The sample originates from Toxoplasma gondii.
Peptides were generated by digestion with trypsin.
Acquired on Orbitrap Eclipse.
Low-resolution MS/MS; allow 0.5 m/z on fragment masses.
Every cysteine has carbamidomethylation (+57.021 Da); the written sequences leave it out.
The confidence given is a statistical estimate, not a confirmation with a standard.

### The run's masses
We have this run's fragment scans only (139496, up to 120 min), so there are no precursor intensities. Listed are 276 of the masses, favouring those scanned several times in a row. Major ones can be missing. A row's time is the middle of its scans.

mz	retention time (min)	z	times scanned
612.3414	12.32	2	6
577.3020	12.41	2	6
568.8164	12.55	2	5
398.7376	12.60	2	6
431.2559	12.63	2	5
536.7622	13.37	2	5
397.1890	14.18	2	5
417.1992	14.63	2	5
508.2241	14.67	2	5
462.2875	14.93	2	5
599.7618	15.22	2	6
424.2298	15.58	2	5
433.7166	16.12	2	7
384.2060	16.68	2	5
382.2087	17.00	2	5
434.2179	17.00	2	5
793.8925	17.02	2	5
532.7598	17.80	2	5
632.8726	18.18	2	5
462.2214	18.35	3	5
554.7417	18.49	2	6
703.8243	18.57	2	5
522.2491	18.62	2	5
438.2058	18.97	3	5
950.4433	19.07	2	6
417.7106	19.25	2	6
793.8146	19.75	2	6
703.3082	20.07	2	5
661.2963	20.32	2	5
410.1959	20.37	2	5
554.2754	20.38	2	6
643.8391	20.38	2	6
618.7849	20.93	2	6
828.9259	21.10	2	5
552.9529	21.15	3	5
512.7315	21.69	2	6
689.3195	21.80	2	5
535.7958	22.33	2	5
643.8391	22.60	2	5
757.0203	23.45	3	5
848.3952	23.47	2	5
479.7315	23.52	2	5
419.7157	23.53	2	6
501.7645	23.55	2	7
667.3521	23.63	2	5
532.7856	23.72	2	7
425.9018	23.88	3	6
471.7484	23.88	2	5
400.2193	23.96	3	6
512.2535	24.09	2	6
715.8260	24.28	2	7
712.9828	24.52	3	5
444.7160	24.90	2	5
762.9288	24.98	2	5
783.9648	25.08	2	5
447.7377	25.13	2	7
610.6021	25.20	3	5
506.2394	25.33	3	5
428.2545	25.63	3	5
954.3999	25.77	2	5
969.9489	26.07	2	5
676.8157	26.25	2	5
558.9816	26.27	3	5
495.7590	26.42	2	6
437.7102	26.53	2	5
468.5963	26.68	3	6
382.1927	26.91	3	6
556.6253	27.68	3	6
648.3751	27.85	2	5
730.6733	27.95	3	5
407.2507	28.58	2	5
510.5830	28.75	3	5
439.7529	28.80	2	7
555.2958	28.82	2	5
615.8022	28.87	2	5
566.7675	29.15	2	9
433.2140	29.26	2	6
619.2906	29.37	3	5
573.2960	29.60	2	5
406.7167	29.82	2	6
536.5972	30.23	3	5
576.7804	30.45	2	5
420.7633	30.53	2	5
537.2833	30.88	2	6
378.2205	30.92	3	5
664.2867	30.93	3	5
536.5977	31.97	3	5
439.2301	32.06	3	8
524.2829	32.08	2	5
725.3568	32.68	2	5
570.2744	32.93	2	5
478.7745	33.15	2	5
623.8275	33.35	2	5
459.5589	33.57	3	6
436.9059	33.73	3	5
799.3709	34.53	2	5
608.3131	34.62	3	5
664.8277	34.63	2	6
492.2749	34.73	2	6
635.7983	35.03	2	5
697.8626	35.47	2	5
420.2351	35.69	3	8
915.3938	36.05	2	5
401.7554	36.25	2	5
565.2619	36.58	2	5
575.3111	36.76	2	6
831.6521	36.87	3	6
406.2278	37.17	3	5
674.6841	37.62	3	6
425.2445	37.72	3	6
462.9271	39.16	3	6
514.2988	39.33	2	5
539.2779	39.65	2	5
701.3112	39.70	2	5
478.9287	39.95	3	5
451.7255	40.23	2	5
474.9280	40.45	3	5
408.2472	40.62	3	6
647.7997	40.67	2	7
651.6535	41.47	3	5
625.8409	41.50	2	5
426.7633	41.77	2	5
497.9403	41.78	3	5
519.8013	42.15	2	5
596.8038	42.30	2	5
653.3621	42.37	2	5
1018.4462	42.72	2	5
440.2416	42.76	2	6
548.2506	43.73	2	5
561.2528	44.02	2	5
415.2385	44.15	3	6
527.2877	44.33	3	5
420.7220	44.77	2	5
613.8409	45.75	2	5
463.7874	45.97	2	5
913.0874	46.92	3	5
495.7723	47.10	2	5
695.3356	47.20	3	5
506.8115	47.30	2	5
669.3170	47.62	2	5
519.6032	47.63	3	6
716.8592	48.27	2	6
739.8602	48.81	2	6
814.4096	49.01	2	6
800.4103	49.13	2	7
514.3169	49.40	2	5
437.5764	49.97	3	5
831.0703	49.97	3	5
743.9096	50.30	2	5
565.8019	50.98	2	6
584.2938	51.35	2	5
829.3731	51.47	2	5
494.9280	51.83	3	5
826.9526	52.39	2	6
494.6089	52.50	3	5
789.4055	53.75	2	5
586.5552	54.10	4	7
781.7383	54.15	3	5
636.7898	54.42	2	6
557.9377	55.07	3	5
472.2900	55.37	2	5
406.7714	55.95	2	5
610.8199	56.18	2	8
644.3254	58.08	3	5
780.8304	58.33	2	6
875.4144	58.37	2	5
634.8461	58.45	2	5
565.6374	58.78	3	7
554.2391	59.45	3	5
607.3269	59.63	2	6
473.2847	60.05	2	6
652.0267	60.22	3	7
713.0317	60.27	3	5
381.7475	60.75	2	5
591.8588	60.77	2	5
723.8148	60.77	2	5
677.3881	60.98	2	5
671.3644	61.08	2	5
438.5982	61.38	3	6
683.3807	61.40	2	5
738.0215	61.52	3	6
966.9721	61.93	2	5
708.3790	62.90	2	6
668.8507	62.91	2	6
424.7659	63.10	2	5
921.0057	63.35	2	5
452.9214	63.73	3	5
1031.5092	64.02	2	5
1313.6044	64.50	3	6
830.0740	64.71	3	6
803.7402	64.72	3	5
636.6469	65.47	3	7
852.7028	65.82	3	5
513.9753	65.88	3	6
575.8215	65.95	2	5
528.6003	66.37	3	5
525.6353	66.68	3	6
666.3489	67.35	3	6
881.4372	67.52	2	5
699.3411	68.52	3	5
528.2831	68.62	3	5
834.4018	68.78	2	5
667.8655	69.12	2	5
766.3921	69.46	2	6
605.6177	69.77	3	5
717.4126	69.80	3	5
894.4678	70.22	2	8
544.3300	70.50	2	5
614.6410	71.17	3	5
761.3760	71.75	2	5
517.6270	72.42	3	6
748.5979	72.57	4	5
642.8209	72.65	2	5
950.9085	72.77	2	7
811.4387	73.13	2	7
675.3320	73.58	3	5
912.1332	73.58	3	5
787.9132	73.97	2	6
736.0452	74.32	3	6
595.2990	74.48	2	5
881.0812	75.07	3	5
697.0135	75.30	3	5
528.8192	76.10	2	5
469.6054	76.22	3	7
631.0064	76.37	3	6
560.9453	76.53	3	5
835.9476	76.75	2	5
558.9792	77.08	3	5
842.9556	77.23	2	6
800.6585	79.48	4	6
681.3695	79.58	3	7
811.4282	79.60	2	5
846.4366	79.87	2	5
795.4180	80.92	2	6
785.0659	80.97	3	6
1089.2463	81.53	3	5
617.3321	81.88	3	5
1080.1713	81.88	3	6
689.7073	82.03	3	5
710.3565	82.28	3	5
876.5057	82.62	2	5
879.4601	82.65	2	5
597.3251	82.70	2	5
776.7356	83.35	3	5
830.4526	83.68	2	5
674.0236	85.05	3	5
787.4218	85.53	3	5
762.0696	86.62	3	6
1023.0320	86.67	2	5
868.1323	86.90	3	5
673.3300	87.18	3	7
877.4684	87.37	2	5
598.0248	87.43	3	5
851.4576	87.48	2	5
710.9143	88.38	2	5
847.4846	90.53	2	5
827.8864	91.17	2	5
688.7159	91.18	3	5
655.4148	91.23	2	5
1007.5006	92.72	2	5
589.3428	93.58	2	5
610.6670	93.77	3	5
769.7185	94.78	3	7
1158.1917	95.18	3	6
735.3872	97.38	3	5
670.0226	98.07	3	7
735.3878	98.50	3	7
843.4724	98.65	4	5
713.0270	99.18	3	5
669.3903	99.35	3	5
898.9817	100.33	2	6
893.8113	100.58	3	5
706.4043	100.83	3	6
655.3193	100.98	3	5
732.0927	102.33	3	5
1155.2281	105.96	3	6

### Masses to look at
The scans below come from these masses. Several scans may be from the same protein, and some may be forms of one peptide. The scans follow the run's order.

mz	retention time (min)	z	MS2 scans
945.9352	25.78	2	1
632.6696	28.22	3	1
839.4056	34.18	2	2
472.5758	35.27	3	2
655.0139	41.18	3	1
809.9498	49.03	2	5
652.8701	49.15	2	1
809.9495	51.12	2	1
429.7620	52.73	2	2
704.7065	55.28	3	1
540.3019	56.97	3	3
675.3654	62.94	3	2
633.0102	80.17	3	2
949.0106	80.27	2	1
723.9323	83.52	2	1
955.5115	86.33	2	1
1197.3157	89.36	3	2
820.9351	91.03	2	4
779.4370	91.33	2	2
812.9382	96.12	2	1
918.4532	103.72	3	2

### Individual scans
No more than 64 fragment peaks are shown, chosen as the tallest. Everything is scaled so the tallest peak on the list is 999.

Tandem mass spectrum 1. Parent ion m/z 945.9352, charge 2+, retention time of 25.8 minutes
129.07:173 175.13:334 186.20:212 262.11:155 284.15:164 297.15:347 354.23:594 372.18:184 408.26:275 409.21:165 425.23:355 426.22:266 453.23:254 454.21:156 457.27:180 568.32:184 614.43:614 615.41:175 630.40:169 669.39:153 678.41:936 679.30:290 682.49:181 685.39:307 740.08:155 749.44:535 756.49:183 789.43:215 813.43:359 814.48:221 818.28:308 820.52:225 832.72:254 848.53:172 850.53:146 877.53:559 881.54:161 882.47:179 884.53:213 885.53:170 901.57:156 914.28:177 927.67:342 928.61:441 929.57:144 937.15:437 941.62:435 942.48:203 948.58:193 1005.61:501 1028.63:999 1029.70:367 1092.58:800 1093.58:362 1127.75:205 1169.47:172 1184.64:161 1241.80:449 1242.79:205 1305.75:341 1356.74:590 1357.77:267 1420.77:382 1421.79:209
Annotated peaks:
mz,ion
175.13,y1
262.11,y2
678.41,y6
749.44,y7
820.52,y8
877.53,y9
948.58,y10
1005.61,y11
1092.58,y12
1305.75,y15
1420.77,y16
881.54,y20++
372.18,b4
297.15,b3-H2O
354.23,b4-H2O
453.23,b5-H2O
568.32,b6-H2O
682.49,b8-H2O
937.15,precursor-H2O++
679.30,y6 isotope
1093.58,y12 isotope
1421.79,y16 isotope
Possible sequences:
1. EGQGVDGGVSGAGAAPTAM[Oxidation]SR: 99%

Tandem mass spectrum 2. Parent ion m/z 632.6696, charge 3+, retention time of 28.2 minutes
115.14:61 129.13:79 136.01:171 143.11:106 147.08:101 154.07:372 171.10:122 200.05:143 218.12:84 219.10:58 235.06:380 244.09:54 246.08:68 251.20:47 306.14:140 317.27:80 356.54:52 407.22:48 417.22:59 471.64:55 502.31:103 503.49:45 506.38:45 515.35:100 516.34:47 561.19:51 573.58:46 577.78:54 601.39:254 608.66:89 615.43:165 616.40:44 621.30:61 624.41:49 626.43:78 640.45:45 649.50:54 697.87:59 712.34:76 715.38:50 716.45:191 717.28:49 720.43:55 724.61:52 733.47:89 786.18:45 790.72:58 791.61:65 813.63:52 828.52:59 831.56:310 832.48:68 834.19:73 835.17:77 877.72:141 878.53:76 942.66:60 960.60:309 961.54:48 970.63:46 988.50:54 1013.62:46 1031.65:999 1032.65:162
Annotated peaks:
mz,ion
147.08,y1
615.43,y7
697.87,y15++
733.47,y16++
834.19,y18++
877.72,y19++
143.11,b2
317.27,b4
502.31,b6
129.13,y1-H2O
115.14,a2
503.49,b6 isotope
616.40,y7 isotope
Possible sequences:
1. AASSNAERPGVGSPAAAAALK: 98%

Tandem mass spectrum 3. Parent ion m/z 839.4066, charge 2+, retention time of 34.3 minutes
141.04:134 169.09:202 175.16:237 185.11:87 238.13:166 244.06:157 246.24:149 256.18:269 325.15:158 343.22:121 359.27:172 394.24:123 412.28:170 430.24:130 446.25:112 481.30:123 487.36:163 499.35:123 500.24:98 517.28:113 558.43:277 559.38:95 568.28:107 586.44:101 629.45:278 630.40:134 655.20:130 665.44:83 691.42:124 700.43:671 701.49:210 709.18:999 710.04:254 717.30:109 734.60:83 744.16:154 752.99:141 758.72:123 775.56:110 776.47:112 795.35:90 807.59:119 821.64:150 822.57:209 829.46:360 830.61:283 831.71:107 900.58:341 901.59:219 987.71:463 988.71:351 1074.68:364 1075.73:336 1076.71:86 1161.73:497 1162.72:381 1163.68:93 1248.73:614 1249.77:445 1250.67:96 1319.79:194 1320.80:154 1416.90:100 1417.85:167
Annotated peaks:
mz,ion
246.24,y2
487.36,y4
558.43,y5
629.45,y6
700.43,y7
829.46,y8
900.58,y9
987.71,y10
1074.68,y11
1161.73,y12
1248.73,y13
1319.79,y14
1416.90,y15
709.18,y15++
430.24,b5
517.28,b6
691.42,b8
412.28,b5-H2O
499.35,b6-H2O
175.16,b2 or y1
359.27,b4 or y3
559.38,y5 isotope
630.40,y6 isotope
701.49,y7 isotope
901.59,y9 isotope
988.71,y10 isotope
1162.72,y12 isotope
1249.77,y13 isotope
1320.80,y14 isotope
Possible sequences:
1. SSSPASSSSAEAAAQLAR: 99%

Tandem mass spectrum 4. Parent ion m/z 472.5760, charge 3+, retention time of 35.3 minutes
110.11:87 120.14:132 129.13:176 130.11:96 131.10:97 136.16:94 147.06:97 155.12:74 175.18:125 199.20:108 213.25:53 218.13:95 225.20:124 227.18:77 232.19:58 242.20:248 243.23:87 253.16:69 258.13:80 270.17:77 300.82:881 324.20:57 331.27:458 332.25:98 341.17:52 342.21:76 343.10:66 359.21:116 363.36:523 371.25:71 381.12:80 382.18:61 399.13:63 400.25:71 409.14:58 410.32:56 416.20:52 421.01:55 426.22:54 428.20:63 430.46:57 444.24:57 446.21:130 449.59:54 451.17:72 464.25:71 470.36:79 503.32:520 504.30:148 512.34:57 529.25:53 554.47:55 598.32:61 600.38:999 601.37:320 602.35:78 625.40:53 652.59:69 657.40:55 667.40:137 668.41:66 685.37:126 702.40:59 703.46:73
Annotated peaks:
mz,ion
175.18,y1
232.19,y2
331.27,y3
446.21,y4
503.32,y5
600.38,y6
300.82,y6++
242.20,b2
371.25,b3
529.25,b5
703.46,b7
225.20,b2-NH3
598.32,b6-H2O
685.37,b7-H2O
504.30,y5 isotope
601.37,y6 isotope
Possible sequences:
1. LQETGSSLPGDVGR: 99%

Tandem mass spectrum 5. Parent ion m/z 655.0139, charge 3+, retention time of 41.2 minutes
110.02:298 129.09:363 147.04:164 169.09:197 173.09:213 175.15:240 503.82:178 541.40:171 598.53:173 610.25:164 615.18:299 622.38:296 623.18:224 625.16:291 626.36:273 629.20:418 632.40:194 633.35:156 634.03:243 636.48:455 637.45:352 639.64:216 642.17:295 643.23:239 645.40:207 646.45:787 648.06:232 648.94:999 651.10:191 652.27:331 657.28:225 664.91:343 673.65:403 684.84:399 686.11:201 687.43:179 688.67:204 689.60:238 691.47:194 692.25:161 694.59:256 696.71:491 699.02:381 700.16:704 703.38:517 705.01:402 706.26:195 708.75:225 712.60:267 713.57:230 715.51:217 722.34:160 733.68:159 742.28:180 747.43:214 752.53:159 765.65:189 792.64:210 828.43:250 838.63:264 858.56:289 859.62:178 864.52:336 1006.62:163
Annotated peaks:
mz,ion
175.15,y1
673.65,y6
858.56,y8
639.64,b5
838.63,b8
1006.62,b10
503.82,b10++
541.40,y5-H2O
622.38,b5-NH3
110.02,Imm-H
Possible sequences:
1. LQHLFAGAPAVGQNGQQAR: 98%

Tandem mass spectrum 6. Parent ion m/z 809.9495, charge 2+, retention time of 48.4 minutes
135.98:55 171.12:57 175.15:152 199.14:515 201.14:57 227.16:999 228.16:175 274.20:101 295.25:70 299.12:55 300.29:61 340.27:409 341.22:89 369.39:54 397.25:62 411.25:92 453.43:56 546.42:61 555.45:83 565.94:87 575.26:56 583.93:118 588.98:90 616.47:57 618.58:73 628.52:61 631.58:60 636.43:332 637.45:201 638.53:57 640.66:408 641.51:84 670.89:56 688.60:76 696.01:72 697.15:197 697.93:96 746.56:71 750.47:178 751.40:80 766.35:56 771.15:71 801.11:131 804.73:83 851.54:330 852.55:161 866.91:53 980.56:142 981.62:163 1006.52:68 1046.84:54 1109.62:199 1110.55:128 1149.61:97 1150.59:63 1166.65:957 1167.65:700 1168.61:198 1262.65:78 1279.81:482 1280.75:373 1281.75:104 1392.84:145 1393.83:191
Annotated peaks:
mz,ion
175.15,y1
274.20,y2
411.25,y3
636.43,y5
750.47,y6
851.54,y7
980.56,y8
1109.62,y9
555.45,y9++
1166.65,y10
583.93,y10++
1279.81,y11
640.66,y11++
1392.84,y12
697.15,y12++
227.16,b2
340.27,b3
453.43,b4
546.42,y9-H2O++
1149.61,y10-NH3
1262.65,y11-NH3
631.58,y11-H2O++
199.14,a2
801.11,precursor-H2O++
751.40,y6 isotope
852.55,y7 isotope
1110.55,y9 isotope
1150.59,y10-NH3 isotope
1167.65,y10 isotope
1280.75,y11 isotope
Possible sequences:
1. ILILGEETNPQHVR: 99%

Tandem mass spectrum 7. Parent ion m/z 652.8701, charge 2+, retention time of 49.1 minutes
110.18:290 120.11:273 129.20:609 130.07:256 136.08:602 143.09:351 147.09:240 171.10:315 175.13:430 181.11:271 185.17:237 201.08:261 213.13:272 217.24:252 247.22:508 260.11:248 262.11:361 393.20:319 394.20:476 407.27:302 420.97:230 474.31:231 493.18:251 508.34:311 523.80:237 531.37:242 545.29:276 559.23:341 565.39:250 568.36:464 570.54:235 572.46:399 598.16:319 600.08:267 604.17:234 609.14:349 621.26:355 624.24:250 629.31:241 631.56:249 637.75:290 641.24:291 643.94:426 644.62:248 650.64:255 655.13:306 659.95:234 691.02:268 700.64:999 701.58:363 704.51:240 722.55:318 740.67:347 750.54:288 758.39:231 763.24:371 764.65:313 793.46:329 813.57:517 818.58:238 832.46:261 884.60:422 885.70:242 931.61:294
Annotated peaks:
mz,ion
175.13,y1
629.31,y5
700.64,y6
813.57,y7
407.27,y7++
884.60,y8
171.10,b2
474.31,b5-H2O
143.09,a2
643.94,precursor-H2O++
136.08,Imm-Y
701.58,y6 isotope
885.70,y8 isotope
Possible sequences:
1. VASYALAQQVVR: 99%

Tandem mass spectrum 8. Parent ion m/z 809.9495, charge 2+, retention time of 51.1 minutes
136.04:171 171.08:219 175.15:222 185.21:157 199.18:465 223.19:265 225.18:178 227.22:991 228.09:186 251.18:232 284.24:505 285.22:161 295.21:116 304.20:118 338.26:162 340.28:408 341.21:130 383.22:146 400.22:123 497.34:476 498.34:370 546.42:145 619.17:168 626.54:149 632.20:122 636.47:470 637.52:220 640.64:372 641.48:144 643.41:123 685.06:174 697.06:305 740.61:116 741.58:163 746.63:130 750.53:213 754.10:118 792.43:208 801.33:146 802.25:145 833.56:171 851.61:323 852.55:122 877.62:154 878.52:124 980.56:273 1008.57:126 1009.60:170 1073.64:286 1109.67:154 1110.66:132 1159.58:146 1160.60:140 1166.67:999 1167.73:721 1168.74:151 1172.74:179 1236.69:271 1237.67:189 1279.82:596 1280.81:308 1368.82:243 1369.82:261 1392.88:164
Same precursor as scan 6, but 3 min later. Shared peaks include scan 6's y7, y8, y9, y10, y11, y11++, y12 and y12++.
Annotated peaks:
mz,ion
175.15,y1
636.47,y5
750.53,y6
851.61,y7
980.56,y8
1109.67,y9
1166.67,y10
1279.82,y11
640.64,y11++
1392.88,y12
697.06,y12++
227.22,b2
340.28,b3
833.56,y7-H2O
199.18,a2
801.33,precursor-H2O++
637.52,y5 isotope
852.55,y7 isotope
1110.66,y9 isotope
1167.73,y10 isotope
1280.81,y11 isotope
Possible sequences:
1. ILILGEETNPQHVR: 99%

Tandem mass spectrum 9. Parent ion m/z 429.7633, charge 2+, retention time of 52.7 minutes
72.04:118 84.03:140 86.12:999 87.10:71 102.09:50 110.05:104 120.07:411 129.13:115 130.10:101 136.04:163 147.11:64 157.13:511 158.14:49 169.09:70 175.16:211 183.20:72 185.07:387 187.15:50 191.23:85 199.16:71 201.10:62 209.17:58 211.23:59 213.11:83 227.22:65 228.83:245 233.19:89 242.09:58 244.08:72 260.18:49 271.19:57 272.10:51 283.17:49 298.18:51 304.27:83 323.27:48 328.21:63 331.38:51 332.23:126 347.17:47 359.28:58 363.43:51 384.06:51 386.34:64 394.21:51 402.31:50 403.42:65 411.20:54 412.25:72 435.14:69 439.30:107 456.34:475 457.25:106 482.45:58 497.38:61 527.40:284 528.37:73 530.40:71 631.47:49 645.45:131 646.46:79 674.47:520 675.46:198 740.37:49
Annotated peaks:
mz,ion
175.16,y1
359.28,y3
456.34,y4
228.83,y4++
527.40,y5
674.47,y6
185.07,b2
332.23,b3
403.42,b4
271.19,y2-NH3
439.30,y4-NH3
157.13,a2
304.27,a3
86.12,Imm-L/I
120.07,Imm-F
457.25,y4 isotope
528.37,y5 isotope
675.46,y6 isotope
Possible sequences:
1. ALFAPALR: 99%

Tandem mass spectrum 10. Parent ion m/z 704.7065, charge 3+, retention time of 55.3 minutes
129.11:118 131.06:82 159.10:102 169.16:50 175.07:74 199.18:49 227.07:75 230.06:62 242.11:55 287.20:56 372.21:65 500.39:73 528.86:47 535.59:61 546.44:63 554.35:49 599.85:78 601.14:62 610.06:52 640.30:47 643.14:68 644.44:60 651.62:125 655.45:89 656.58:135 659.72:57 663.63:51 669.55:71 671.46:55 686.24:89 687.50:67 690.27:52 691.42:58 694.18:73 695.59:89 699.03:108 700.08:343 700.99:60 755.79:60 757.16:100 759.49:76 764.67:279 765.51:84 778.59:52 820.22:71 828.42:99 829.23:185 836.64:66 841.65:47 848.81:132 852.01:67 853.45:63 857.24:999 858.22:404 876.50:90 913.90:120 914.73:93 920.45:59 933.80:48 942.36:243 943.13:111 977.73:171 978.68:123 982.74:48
Annotated peaks:
mz,ion
500.39,y4
535.59,y10++
700.08,y13++
764.67,y14++
828.42,y15++
857.24,y16++
913.90,y17++
942.36,y18++
977.73,y19++
159.10,b2
656.58,y5 or y12++
699.03,precursor-H2O+++
Possible sequences:
1. SAAGLGQESLEAVGVSRPVER: 99%

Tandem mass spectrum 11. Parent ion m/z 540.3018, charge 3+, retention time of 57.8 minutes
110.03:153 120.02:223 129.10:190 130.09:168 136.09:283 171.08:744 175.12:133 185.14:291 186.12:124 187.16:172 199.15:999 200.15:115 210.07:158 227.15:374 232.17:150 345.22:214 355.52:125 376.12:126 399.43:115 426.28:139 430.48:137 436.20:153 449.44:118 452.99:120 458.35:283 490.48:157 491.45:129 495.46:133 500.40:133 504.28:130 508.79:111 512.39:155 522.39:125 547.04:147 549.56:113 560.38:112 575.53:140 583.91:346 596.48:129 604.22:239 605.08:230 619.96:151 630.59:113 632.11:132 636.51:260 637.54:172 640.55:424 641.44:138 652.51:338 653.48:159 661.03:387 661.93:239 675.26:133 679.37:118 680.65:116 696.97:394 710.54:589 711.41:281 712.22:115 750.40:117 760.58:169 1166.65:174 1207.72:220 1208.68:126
Same neutral mass as scan 6, at another charge, but 9 min later. Recurring here: scan 6's b2, y1, y5, y6, y10, y10++, y11++ and y12++.
Annotated peaks:
mz,ion
175.12,y1
636.51,y5
750.40,y6
1166.65,y10
583.91,y10++
640.55,y11++
696.97,y12++
227.15,b2
522.39,y4-NH3
199.15,a2
426.28,y7++ or b8-H2O++
110.03,Imm-H
Possible sequences:
1. ILILGEETNPQHVR: 99%

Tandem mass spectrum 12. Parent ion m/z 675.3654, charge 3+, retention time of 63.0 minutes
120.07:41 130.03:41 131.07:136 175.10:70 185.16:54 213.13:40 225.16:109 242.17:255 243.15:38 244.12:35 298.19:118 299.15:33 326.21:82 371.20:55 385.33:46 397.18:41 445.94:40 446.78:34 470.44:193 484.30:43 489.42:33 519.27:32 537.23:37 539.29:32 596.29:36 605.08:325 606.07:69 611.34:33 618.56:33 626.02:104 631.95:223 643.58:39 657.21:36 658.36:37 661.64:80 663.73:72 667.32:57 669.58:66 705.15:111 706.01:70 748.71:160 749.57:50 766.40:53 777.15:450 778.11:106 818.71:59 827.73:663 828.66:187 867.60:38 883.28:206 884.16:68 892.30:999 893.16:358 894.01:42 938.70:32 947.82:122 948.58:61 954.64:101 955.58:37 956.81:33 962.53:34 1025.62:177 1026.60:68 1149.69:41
Compared with scan 4, this peptide measures about 608.37 Da heavier. Shared peaks include that scan's b2, b3 and y1. Shifted by that mass, divided by the ion's charge: scan 4's y6++ to 605.08 (y11++ here).
Annotated peaks:
mz,ion
175.10,y1
385.33,y3
605.08,y11++
661.64,y12++
705.15,y13++
748.71,y14++
777.15,y15++
827.73,y16++
892.30,y17++
242.17,b2
371.20,b3
225.16,b2-NH3
470.44,y8++ or y13+++
883.28,y17-H2O++ or y17-NH3++
Possible sequences:
1. LQETGSSLPGDVGRLEPIR: 99%

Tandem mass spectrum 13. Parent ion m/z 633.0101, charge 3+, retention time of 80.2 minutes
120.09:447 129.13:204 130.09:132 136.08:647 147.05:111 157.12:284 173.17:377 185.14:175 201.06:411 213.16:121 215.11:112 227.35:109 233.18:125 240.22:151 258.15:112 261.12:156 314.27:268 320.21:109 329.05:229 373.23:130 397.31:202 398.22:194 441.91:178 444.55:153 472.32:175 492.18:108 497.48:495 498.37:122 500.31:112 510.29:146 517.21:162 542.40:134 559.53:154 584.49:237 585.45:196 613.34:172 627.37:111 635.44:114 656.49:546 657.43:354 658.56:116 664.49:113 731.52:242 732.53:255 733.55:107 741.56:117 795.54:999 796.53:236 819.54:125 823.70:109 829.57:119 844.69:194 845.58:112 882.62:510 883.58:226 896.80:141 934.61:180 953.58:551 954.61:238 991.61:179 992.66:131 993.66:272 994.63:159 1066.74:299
Annotated peaks:
mz,ion
147.05,y1
373.23,y3
472.32,y4
559.53,y5
656.49,y6
934.61,y8
991.61,y9
517.21,b4
542.40,y5-NH3
240.22,b2-NH3
500.31,b4-NH3
613.34,b5-NH3
129.13,y1-H2O or b2++
819.54,y7 or b14++
627.37,precursor-H2O+++
120.09,Imm-F
136.08,Imm-Y
992.66,y9 isotope
Possible sequences:
1. QKLM[Oxidation]IEFGDYPSVLIK: 99%

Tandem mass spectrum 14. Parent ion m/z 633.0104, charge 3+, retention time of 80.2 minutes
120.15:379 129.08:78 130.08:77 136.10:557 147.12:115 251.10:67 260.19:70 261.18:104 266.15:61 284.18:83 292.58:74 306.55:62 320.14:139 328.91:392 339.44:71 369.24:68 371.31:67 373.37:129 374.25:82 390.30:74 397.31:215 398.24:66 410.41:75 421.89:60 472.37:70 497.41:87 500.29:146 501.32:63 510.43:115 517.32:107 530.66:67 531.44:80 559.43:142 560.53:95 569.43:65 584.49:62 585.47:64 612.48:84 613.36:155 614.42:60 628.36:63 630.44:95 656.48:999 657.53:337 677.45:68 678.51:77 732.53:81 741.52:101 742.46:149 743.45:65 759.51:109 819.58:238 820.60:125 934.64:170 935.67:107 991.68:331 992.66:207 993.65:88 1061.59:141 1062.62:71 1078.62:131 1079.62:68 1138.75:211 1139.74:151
Same precursor as scan 13 and at about the same time. Shared peaks include that scan's b4, y1, y3, y4, y5, y6, y8 and y9.
Annotated peaks:
mz,ion
147.12,y1
260.19,y2
373.37,y3
472.37,y4
559.43,y5
656.48,y6
328.91,y6++
819.58,y7
410.41,y7++
934.64,y8
991.68,y9
1138.75,y10
517.32,b4
630.44,b5
759.51,b6
1078.62,b9
500.29,b4-NH3
741.52,b6-H2O
742.46,b6-NH3
1061.59,b9-NH3
612.48,b5-H2O or b10-H2O++
120.15,Imm-F
136.10,Imm-Y
501.32,b4-NH3 isotope
657.53,y6 isotope
743.45,b6-NH3 isotope
820.60,y7 isotope
935.67,y8 isotope
992.66,y9 isotope
1062.62,b9-NH3 isotope
1079.62,b9 isotope
1139.74,y10 isotope
Possible sequences:
1. QKLM[Oxidation]IEFGDYPSVLIK: 99%

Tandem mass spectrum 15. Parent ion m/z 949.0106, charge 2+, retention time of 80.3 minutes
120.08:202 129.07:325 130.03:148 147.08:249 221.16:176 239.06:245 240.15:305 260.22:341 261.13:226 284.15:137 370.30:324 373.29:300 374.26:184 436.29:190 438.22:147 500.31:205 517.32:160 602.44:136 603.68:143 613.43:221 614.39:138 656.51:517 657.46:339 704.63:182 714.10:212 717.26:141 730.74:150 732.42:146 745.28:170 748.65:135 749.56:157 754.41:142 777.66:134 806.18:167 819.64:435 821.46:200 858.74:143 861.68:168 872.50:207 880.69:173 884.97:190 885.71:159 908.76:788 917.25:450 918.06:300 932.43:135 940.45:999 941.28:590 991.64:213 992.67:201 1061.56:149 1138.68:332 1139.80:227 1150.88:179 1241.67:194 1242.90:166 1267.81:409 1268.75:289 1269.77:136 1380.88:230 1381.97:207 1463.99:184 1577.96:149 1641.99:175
Same neutral mass as scan 13, at another charge and at about the same time. Shared peaks include that scan's b4, y1, y3, y6 and y9.
Annotated peaks:
mz,ion
147.08,y1
260.22,y2
373.29,y3
656.51,y6
819.64,y7
991.64,y9
1138.68,y10
1267.81,y11
1380.88,y12
884.97,y15++
370.30,b3
517.32,b4
1241.67,b10
129.07,y1-H2O
240.15,b2-NH3
500.31,b4-NH3
613.43,b5-NH3
1061.56,b9-NH3
602.44,a5
940.45,precursor-H2O++
120.08,Imm-F
1139.80,y10 isotope
1268.75,y11 isotope
1381.97,y12 isotope
Possible sequences:
1. QKLM[Oxidation]IEFGDYPSVLIK: 99%

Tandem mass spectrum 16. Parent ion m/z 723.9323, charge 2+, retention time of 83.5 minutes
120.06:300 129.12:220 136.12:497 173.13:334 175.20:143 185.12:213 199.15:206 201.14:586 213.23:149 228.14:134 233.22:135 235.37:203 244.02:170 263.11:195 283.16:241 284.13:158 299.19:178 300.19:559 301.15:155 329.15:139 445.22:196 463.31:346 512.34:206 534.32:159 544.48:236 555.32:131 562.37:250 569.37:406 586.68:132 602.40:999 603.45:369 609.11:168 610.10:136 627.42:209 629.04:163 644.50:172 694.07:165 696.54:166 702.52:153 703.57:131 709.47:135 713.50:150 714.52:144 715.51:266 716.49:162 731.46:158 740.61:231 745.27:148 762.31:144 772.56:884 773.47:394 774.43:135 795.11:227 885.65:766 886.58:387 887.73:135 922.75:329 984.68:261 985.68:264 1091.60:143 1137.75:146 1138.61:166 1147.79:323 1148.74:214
Annotated peaks:
mz,ion
602.40,y6
715.51,y7
772.56,y8
885.65,y9
984.68,y10
1147.79,y11
201.14,b2
300.19,b3
463.31,b4
562.37,b5
129.12,y1-H2O
445.22,b4-H2O
173.13,a2
534.32,a5
136.12,Imm-Y
603.45,y6 isotope
716.49,y7 isotope
773.47,y8 isotope
886.58,y9 isotope
1148.74,y11 isotope
Possible sequences:
1. SLVYVIGIPSSIAK: 99%

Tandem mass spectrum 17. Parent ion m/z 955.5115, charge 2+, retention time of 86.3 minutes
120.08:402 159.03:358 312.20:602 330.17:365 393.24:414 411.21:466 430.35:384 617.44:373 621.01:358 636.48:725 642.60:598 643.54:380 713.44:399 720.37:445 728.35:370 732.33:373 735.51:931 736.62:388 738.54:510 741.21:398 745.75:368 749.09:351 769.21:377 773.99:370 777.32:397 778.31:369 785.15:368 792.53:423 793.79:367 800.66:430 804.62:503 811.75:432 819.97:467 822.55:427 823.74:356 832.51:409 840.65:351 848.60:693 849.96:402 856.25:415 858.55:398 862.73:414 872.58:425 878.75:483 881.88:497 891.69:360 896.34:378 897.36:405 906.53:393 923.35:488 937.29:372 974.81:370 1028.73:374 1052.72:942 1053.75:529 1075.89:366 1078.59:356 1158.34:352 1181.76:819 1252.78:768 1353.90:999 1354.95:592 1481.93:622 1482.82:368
Annotated peaks:
mz,ion
636.48,y6
735.51,y7
848.60,y8
1052.72,y10
1181.76,y11
1252.78,y12
1353.90,y13
1481.93,y14
330.17,b3
858.55,b8
120.08,Imm-F
736.62,y7 isotope
1053.75,y10 isotope
1354.95,y13 isotope
1482.82,y14 isotope
Possible sequences:
1. ELSVQTAEGFIVTSSLTK: 99%

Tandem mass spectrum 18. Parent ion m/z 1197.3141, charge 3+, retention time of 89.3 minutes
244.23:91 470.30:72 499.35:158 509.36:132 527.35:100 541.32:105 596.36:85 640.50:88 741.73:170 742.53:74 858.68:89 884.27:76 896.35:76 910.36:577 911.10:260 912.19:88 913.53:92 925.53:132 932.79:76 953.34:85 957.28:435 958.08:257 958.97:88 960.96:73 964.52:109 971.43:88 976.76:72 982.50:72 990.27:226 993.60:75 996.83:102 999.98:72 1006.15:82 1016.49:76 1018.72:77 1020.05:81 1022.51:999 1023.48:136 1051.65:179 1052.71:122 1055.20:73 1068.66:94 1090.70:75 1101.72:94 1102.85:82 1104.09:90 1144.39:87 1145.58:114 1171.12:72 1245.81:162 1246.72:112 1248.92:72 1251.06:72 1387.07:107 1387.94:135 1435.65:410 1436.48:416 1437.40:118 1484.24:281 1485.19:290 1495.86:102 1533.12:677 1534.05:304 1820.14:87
Annotated peaks:
mz,ion
640.50,y6
913.53,y9
1101.72,y11
1495.86,y15
910.36,y18++
1145.58,y23++
1387.07,y28++
1435.65,y29++
957.28,y29+++
1484.24,y30++
244.23,b3
527.35,b6
896.35,y9-NH3
509.36,b6-H2O
596.36,a7
1102.85,y11 isotope
Possible sequences:
1. GEGIGLPPPPPAAFPSASKPPEPVVVSTASDAAPLIR: 90%

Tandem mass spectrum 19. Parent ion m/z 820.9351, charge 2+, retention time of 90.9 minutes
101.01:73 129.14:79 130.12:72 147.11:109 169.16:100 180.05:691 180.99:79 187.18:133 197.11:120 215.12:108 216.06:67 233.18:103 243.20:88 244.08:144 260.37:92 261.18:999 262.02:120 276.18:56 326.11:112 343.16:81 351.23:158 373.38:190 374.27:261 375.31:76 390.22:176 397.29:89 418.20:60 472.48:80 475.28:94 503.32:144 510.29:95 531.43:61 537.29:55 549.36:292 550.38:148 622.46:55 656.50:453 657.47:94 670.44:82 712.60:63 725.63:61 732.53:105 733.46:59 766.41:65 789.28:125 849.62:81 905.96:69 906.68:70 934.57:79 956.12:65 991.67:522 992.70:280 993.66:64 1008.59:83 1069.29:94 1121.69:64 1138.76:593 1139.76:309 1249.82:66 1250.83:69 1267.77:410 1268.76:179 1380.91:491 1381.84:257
Against scan 15, this peptide measures about 256.15 Da lighter. Shared peaks include that scan's y1, y2, y3, y6, y9, y10, y11 and y12. Moved by the same mass: that scan's b4 to 261.18 (b2 here).
Annotated peaks:
mz,ion
147.11,y1
260.37,y2
373.38,y3
472.48,y4
656.50,y6
934.57,y8
991.67,y9
1138.76,y10
1267.77,y11
1380.91,y12
261.18,b2
374.27,b3
503.32,b4
129.14,y1-H2O
1121.69,y10-NH3
1249.82,y11-H2O
243.20,b2-H2O
233.18,a2
475.28,a4
622.46,a5
375.31,b3 isotope
657.47,y6 isotope
992.70,y9 isotope
1139.76,y10 isotope
Possible sequences:
1. LM[Oxidation]IEFGDYPSVLIK: 99%

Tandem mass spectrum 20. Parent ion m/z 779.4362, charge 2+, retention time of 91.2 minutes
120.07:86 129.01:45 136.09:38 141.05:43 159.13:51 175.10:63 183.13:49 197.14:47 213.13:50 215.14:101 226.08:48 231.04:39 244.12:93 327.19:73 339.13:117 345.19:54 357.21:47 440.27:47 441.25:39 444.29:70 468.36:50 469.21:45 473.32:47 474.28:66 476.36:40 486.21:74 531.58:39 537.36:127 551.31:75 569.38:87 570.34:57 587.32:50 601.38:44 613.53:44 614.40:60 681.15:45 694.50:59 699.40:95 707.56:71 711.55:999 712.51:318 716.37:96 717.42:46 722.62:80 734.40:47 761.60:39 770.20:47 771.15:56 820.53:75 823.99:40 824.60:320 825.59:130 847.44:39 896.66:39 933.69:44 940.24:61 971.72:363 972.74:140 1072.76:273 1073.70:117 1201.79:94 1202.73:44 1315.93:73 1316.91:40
Annotated peaks:
mz,ion
175.10,y1
444.29,y4
614.40,y6
711.55,y7
824.60,y8
971.72,y9
1072.76,y10
1201.79,y11
1315.93,y12
357.21,b3
486.21,b4
587.32,b5
734.40,b6
847.44,b7
694.50,y7-NH3
339.13,b3-H2O
468.36,b4-H2O
569.38,b5-H2O
716.37,b6-H2O
215.14,a2
120.07,Imm-F
712.51,y7 isotope
825.59,y8 isotope
972.74,y9 isotope
1073.70,y10 isotope
1202.73,y11 isotope
1316.91,y12 isotope
Possible sequences:
1. ELNETFLPGLGVLR: 98%

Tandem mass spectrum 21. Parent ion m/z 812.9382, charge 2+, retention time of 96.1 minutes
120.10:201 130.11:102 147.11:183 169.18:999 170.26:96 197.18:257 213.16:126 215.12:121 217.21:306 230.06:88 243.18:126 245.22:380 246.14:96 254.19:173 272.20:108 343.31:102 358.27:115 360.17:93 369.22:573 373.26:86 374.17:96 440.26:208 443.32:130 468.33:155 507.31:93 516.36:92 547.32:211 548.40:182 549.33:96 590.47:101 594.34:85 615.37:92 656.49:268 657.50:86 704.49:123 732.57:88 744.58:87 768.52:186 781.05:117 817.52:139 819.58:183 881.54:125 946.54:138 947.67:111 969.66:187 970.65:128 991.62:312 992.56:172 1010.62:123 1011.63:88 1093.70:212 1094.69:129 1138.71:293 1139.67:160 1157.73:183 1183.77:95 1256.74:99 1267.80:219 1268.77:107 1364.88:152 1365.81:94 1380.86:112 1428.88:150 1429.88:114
Relative to scan 19, the neutral mass is about 15.99 Da lighter. Shared peaks include scan 19's y1, y3, y6, y9, y10, y11 and y12. Shifted by that mass: scan 19's b2 to 245.22, b3 to 358.27.
Annotated peaks:
mz,ion
147.11,y1
373.26,y3
656.49,y6
819.58,y7
991.62,y9
1138.71,y10
1267.80,y11
1380.86,y12
245.22,b2
358.27,b3
969.66,b8
130.11,y1-NH3
217.21,a2
120.10,Imm-F
657.50,y6 isotope
970.65,b8 isotope
992.56,y9 isotope
1139.67,y10 isotope
1268.77,y11 isotope
Possible sequences:
1. LMIEFGDYPSVLIK: 99%

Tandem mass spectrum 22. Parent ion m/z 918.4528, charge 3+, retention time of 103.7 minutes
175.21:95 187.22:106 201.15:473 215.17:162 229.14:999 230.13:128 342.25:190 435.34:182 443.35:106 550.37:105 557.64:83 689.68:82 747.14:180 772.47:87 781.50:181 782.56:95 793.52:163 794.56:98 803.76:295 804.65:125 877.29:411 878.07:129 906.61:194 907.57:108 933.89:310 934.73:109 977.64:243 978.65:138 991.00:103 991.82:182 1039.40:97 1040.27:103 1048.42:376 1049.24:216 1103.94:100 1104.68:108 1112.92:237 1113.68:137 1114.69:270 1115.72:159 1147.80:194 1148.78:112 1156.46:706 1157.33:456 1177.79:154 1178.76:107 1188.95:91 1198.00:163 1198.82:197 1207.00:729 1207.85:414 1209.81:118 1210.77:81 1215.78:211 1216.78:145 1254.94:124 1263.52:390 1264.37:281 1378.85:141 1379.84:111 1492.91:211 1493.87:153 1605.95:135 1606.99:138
Annotated peaks:
mz,ion
175.21,y1
435.34,y3
550.37,y4
793.52,y6
906.61,y7
977.64,y8
1114.69,y9
1215.78,y10
1378.85,y11
1492.91,y12
747.14,y12++
1605.95,y13
803.76,y13++
877.29,y14++
933.89,y15++
991.00,y16++
1048.42,y17++
1112.92,y18++
1156.46,y19++
1207.00,y20++
1263.52,y21++
229.14,b2
342.25,b3
443.35,b4
201.15,a2
794.56,y6 isotope
907.57,y7 isotope
978.65,y8 isotope
1115.72,y9 isotope
1379.84,y11 isotope
1493.87,y12 isotope
1606.99,y13 isotope
Possible sequences:
1. VELTSENDLFLNYTHALNEDLFR: 99%

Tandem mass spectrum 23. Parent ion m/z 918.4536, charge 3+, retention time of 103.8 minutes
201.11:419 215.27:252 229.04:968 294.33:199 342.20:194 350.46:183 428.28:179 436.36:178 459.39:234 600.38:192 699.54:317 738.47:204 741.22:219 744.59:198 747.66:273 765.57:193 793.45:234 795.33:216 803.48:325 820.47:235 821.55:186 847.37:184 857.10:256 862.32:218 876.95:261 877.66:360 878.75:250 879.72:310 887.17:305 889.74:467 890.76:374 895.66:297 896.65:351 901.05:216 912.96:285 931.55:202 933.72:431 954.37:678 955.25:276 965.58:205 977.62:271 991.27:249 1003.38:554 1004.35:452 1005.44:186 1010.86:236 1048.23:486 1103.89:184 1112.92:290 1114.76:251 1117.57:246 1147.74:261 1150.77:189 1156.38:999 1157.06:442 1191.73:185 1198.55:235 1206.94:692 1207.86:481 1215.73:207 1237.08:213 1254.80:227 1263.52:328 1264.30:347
The same precursor as scan 22 and at about the same time. Shared peaks include that scan's y14++, y15++, y16++, y17++, y18++, y19++, y20++ and y21++.
Annotated peaks:
mz,ion
793.45,y6
977.62,y8
1114.76,y9
1215.73,y10
803.48,y13++
876.95,y14++
933.72,y15++
991.27,y16++
1048.23,y17++
1112.92,y18++
1156.38,y19++
1206.94,y20++
1263.52,y21++
229.04,b2
342.20,b3
820.47,b14++
1198.55,y10-NH3
201.11,a2
Possible sequences:
1. VELTSENDLFLNYTHALNEDLFR: 99%

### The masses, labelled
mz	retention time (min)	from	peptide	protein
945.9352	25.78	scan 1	EGQGVDGGVSGAGAAPTAM[Oxidation]SR	Coatomer subunit gamma (A0A125YNC3)
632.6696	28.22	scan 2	AASSNAERPGVGSPAAAAALK	RNA recognition motif protein (A0A125YSV4)
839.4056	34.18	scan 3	SSSPASSSSAEAAAQLAR	Prostaglandin E synthase 2 (A0A125YQ14)
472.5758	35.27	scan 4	LQETGSSLPGDVGR	Spindle assembly abnormal protein 6 N-terminal domain-containing protein (A0A125YIU0)
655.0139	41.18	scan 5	LQHLFAGAPAVGQNGQQAR	KHDC4/BBP-like KH-domain type I domain-containing protein (A0A125YPV2)
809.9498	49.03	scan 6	ILILGEETNPQHVR	Spindle assembly abnormal protein 6 N-terminal domain-containing protein (A0A125YIU0)
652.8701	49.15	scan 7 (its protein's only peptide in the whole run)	VASYALAQQVVR	Uncharacterized protein (S8F5J7) (rests on one peptide)
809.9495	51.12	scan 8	ILILGEETNPQHVR	Spindle assembly abnormal protein 6 N-terminal domain-containing protein (A0A125YIU0)
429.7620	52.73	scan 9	ALFAPALR	RNA recognition motif protein (A0A125YSV4)
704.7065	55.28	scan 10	SAAGLGQESLEAVGVSRPVER	RNA recognition motif protein (A0A125YSV4)
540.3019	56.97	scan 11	ILILGEETNPQHVR	Spindle assembly abnormal protein 6 N-terminal domain-containing protein (A0A125YIU0)
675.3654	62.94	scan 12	LQETGSSLPGDVGRLEPIR	Spindle assembly abnormal protein 6 N-terminal domain-containing protein (A0A125YIU0)
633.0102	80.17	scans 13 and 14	QKLM[Oxidation]IEFGDYPSVLIK	Spindle assembly abnormal protein 6 N-terminal domain-containing protein (A0A125YIU0)
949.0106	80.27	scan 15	QKLM[Oxidation]IEFGDYPSVLIK	Spindle assembly abnormal protein 6 N-terminal domain-containing protein (A0A125YIU0)
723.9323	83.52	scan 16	SLVYVIGIPSSIAK	RNA recognition motif protein (A0A125YSV4)
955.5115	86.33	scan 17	ELSVQTAEGFIVTSSLTK	Coatomer subunit gamma (A0A125YNC3)
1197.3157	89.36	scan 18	GEGIGLPPPPPAAFPSASKPPEPVVVSTASDAAPLIR	Prostaglandin E synthase 2 (A0A125YQ14)
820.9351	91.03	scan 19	LM[Oxidation]IEFGDYPSVLIK	Spindle assembly abnormal protein 6 N-terminal domain-containing protein (A0A125YIU0)
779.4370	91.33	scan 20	ELNETFLPGLGVLR	KHDC4/BBP-like KH-domain type I domain-containing protein (A0A125YPV2)
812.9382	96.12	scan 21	LMIEFGDYPSVLIK	Spindle assembly abnormal protein 6 N-terminal domain-containing protein (A0A125YIU0)
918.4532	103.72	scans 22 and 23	VELTSENDLFLNYTHALNEDLFR	Spindle assembly abnormal protein 6 N-terminal domain-containing protein (A0A125YIU0)

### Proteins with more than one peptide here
- Scans 1 and 17: 2 peptides of Coatomer subunit gamma (TGME49_273370, A0A125YNC3). These scans cover residues 109-126 and 750-770 of its 1044 residues.
- Scans 2, 9, 10 and 16: 4 peptides of RNA recognition motif protein (TGME49_239410, A0A125YSV4). These scans cover residues 442-462, 470-483, 1647-1654 and 1962-1982 of its 2507 residues.
- Scans 3 and 18: 2 peptides of Prostaglandin E synthase 2 (TGME49_304660, A0A125YQ14). These scans cover residues 158-194 and 309-326 of its 532 residues.
- Scans 4, 6, 8, 11, 12, 13, 14, 15, 19, 21, 22 and 23: 6 peptides of Spindle assembly abnormal protein 6 N-terminal domain-containing protein (TGME49_301420, A0A125YIU0). These scans cover residues 54-72, 75-111 and 117-132 of its 263 residues.
- Scans 5 and 20: 2 peptides of KHDC4/BBP-like KH-domain type I domain-containing protein (TGME49_226320, A0A125YPV2). These scans cover residues 101-119 and 199-212 of its 720 residues.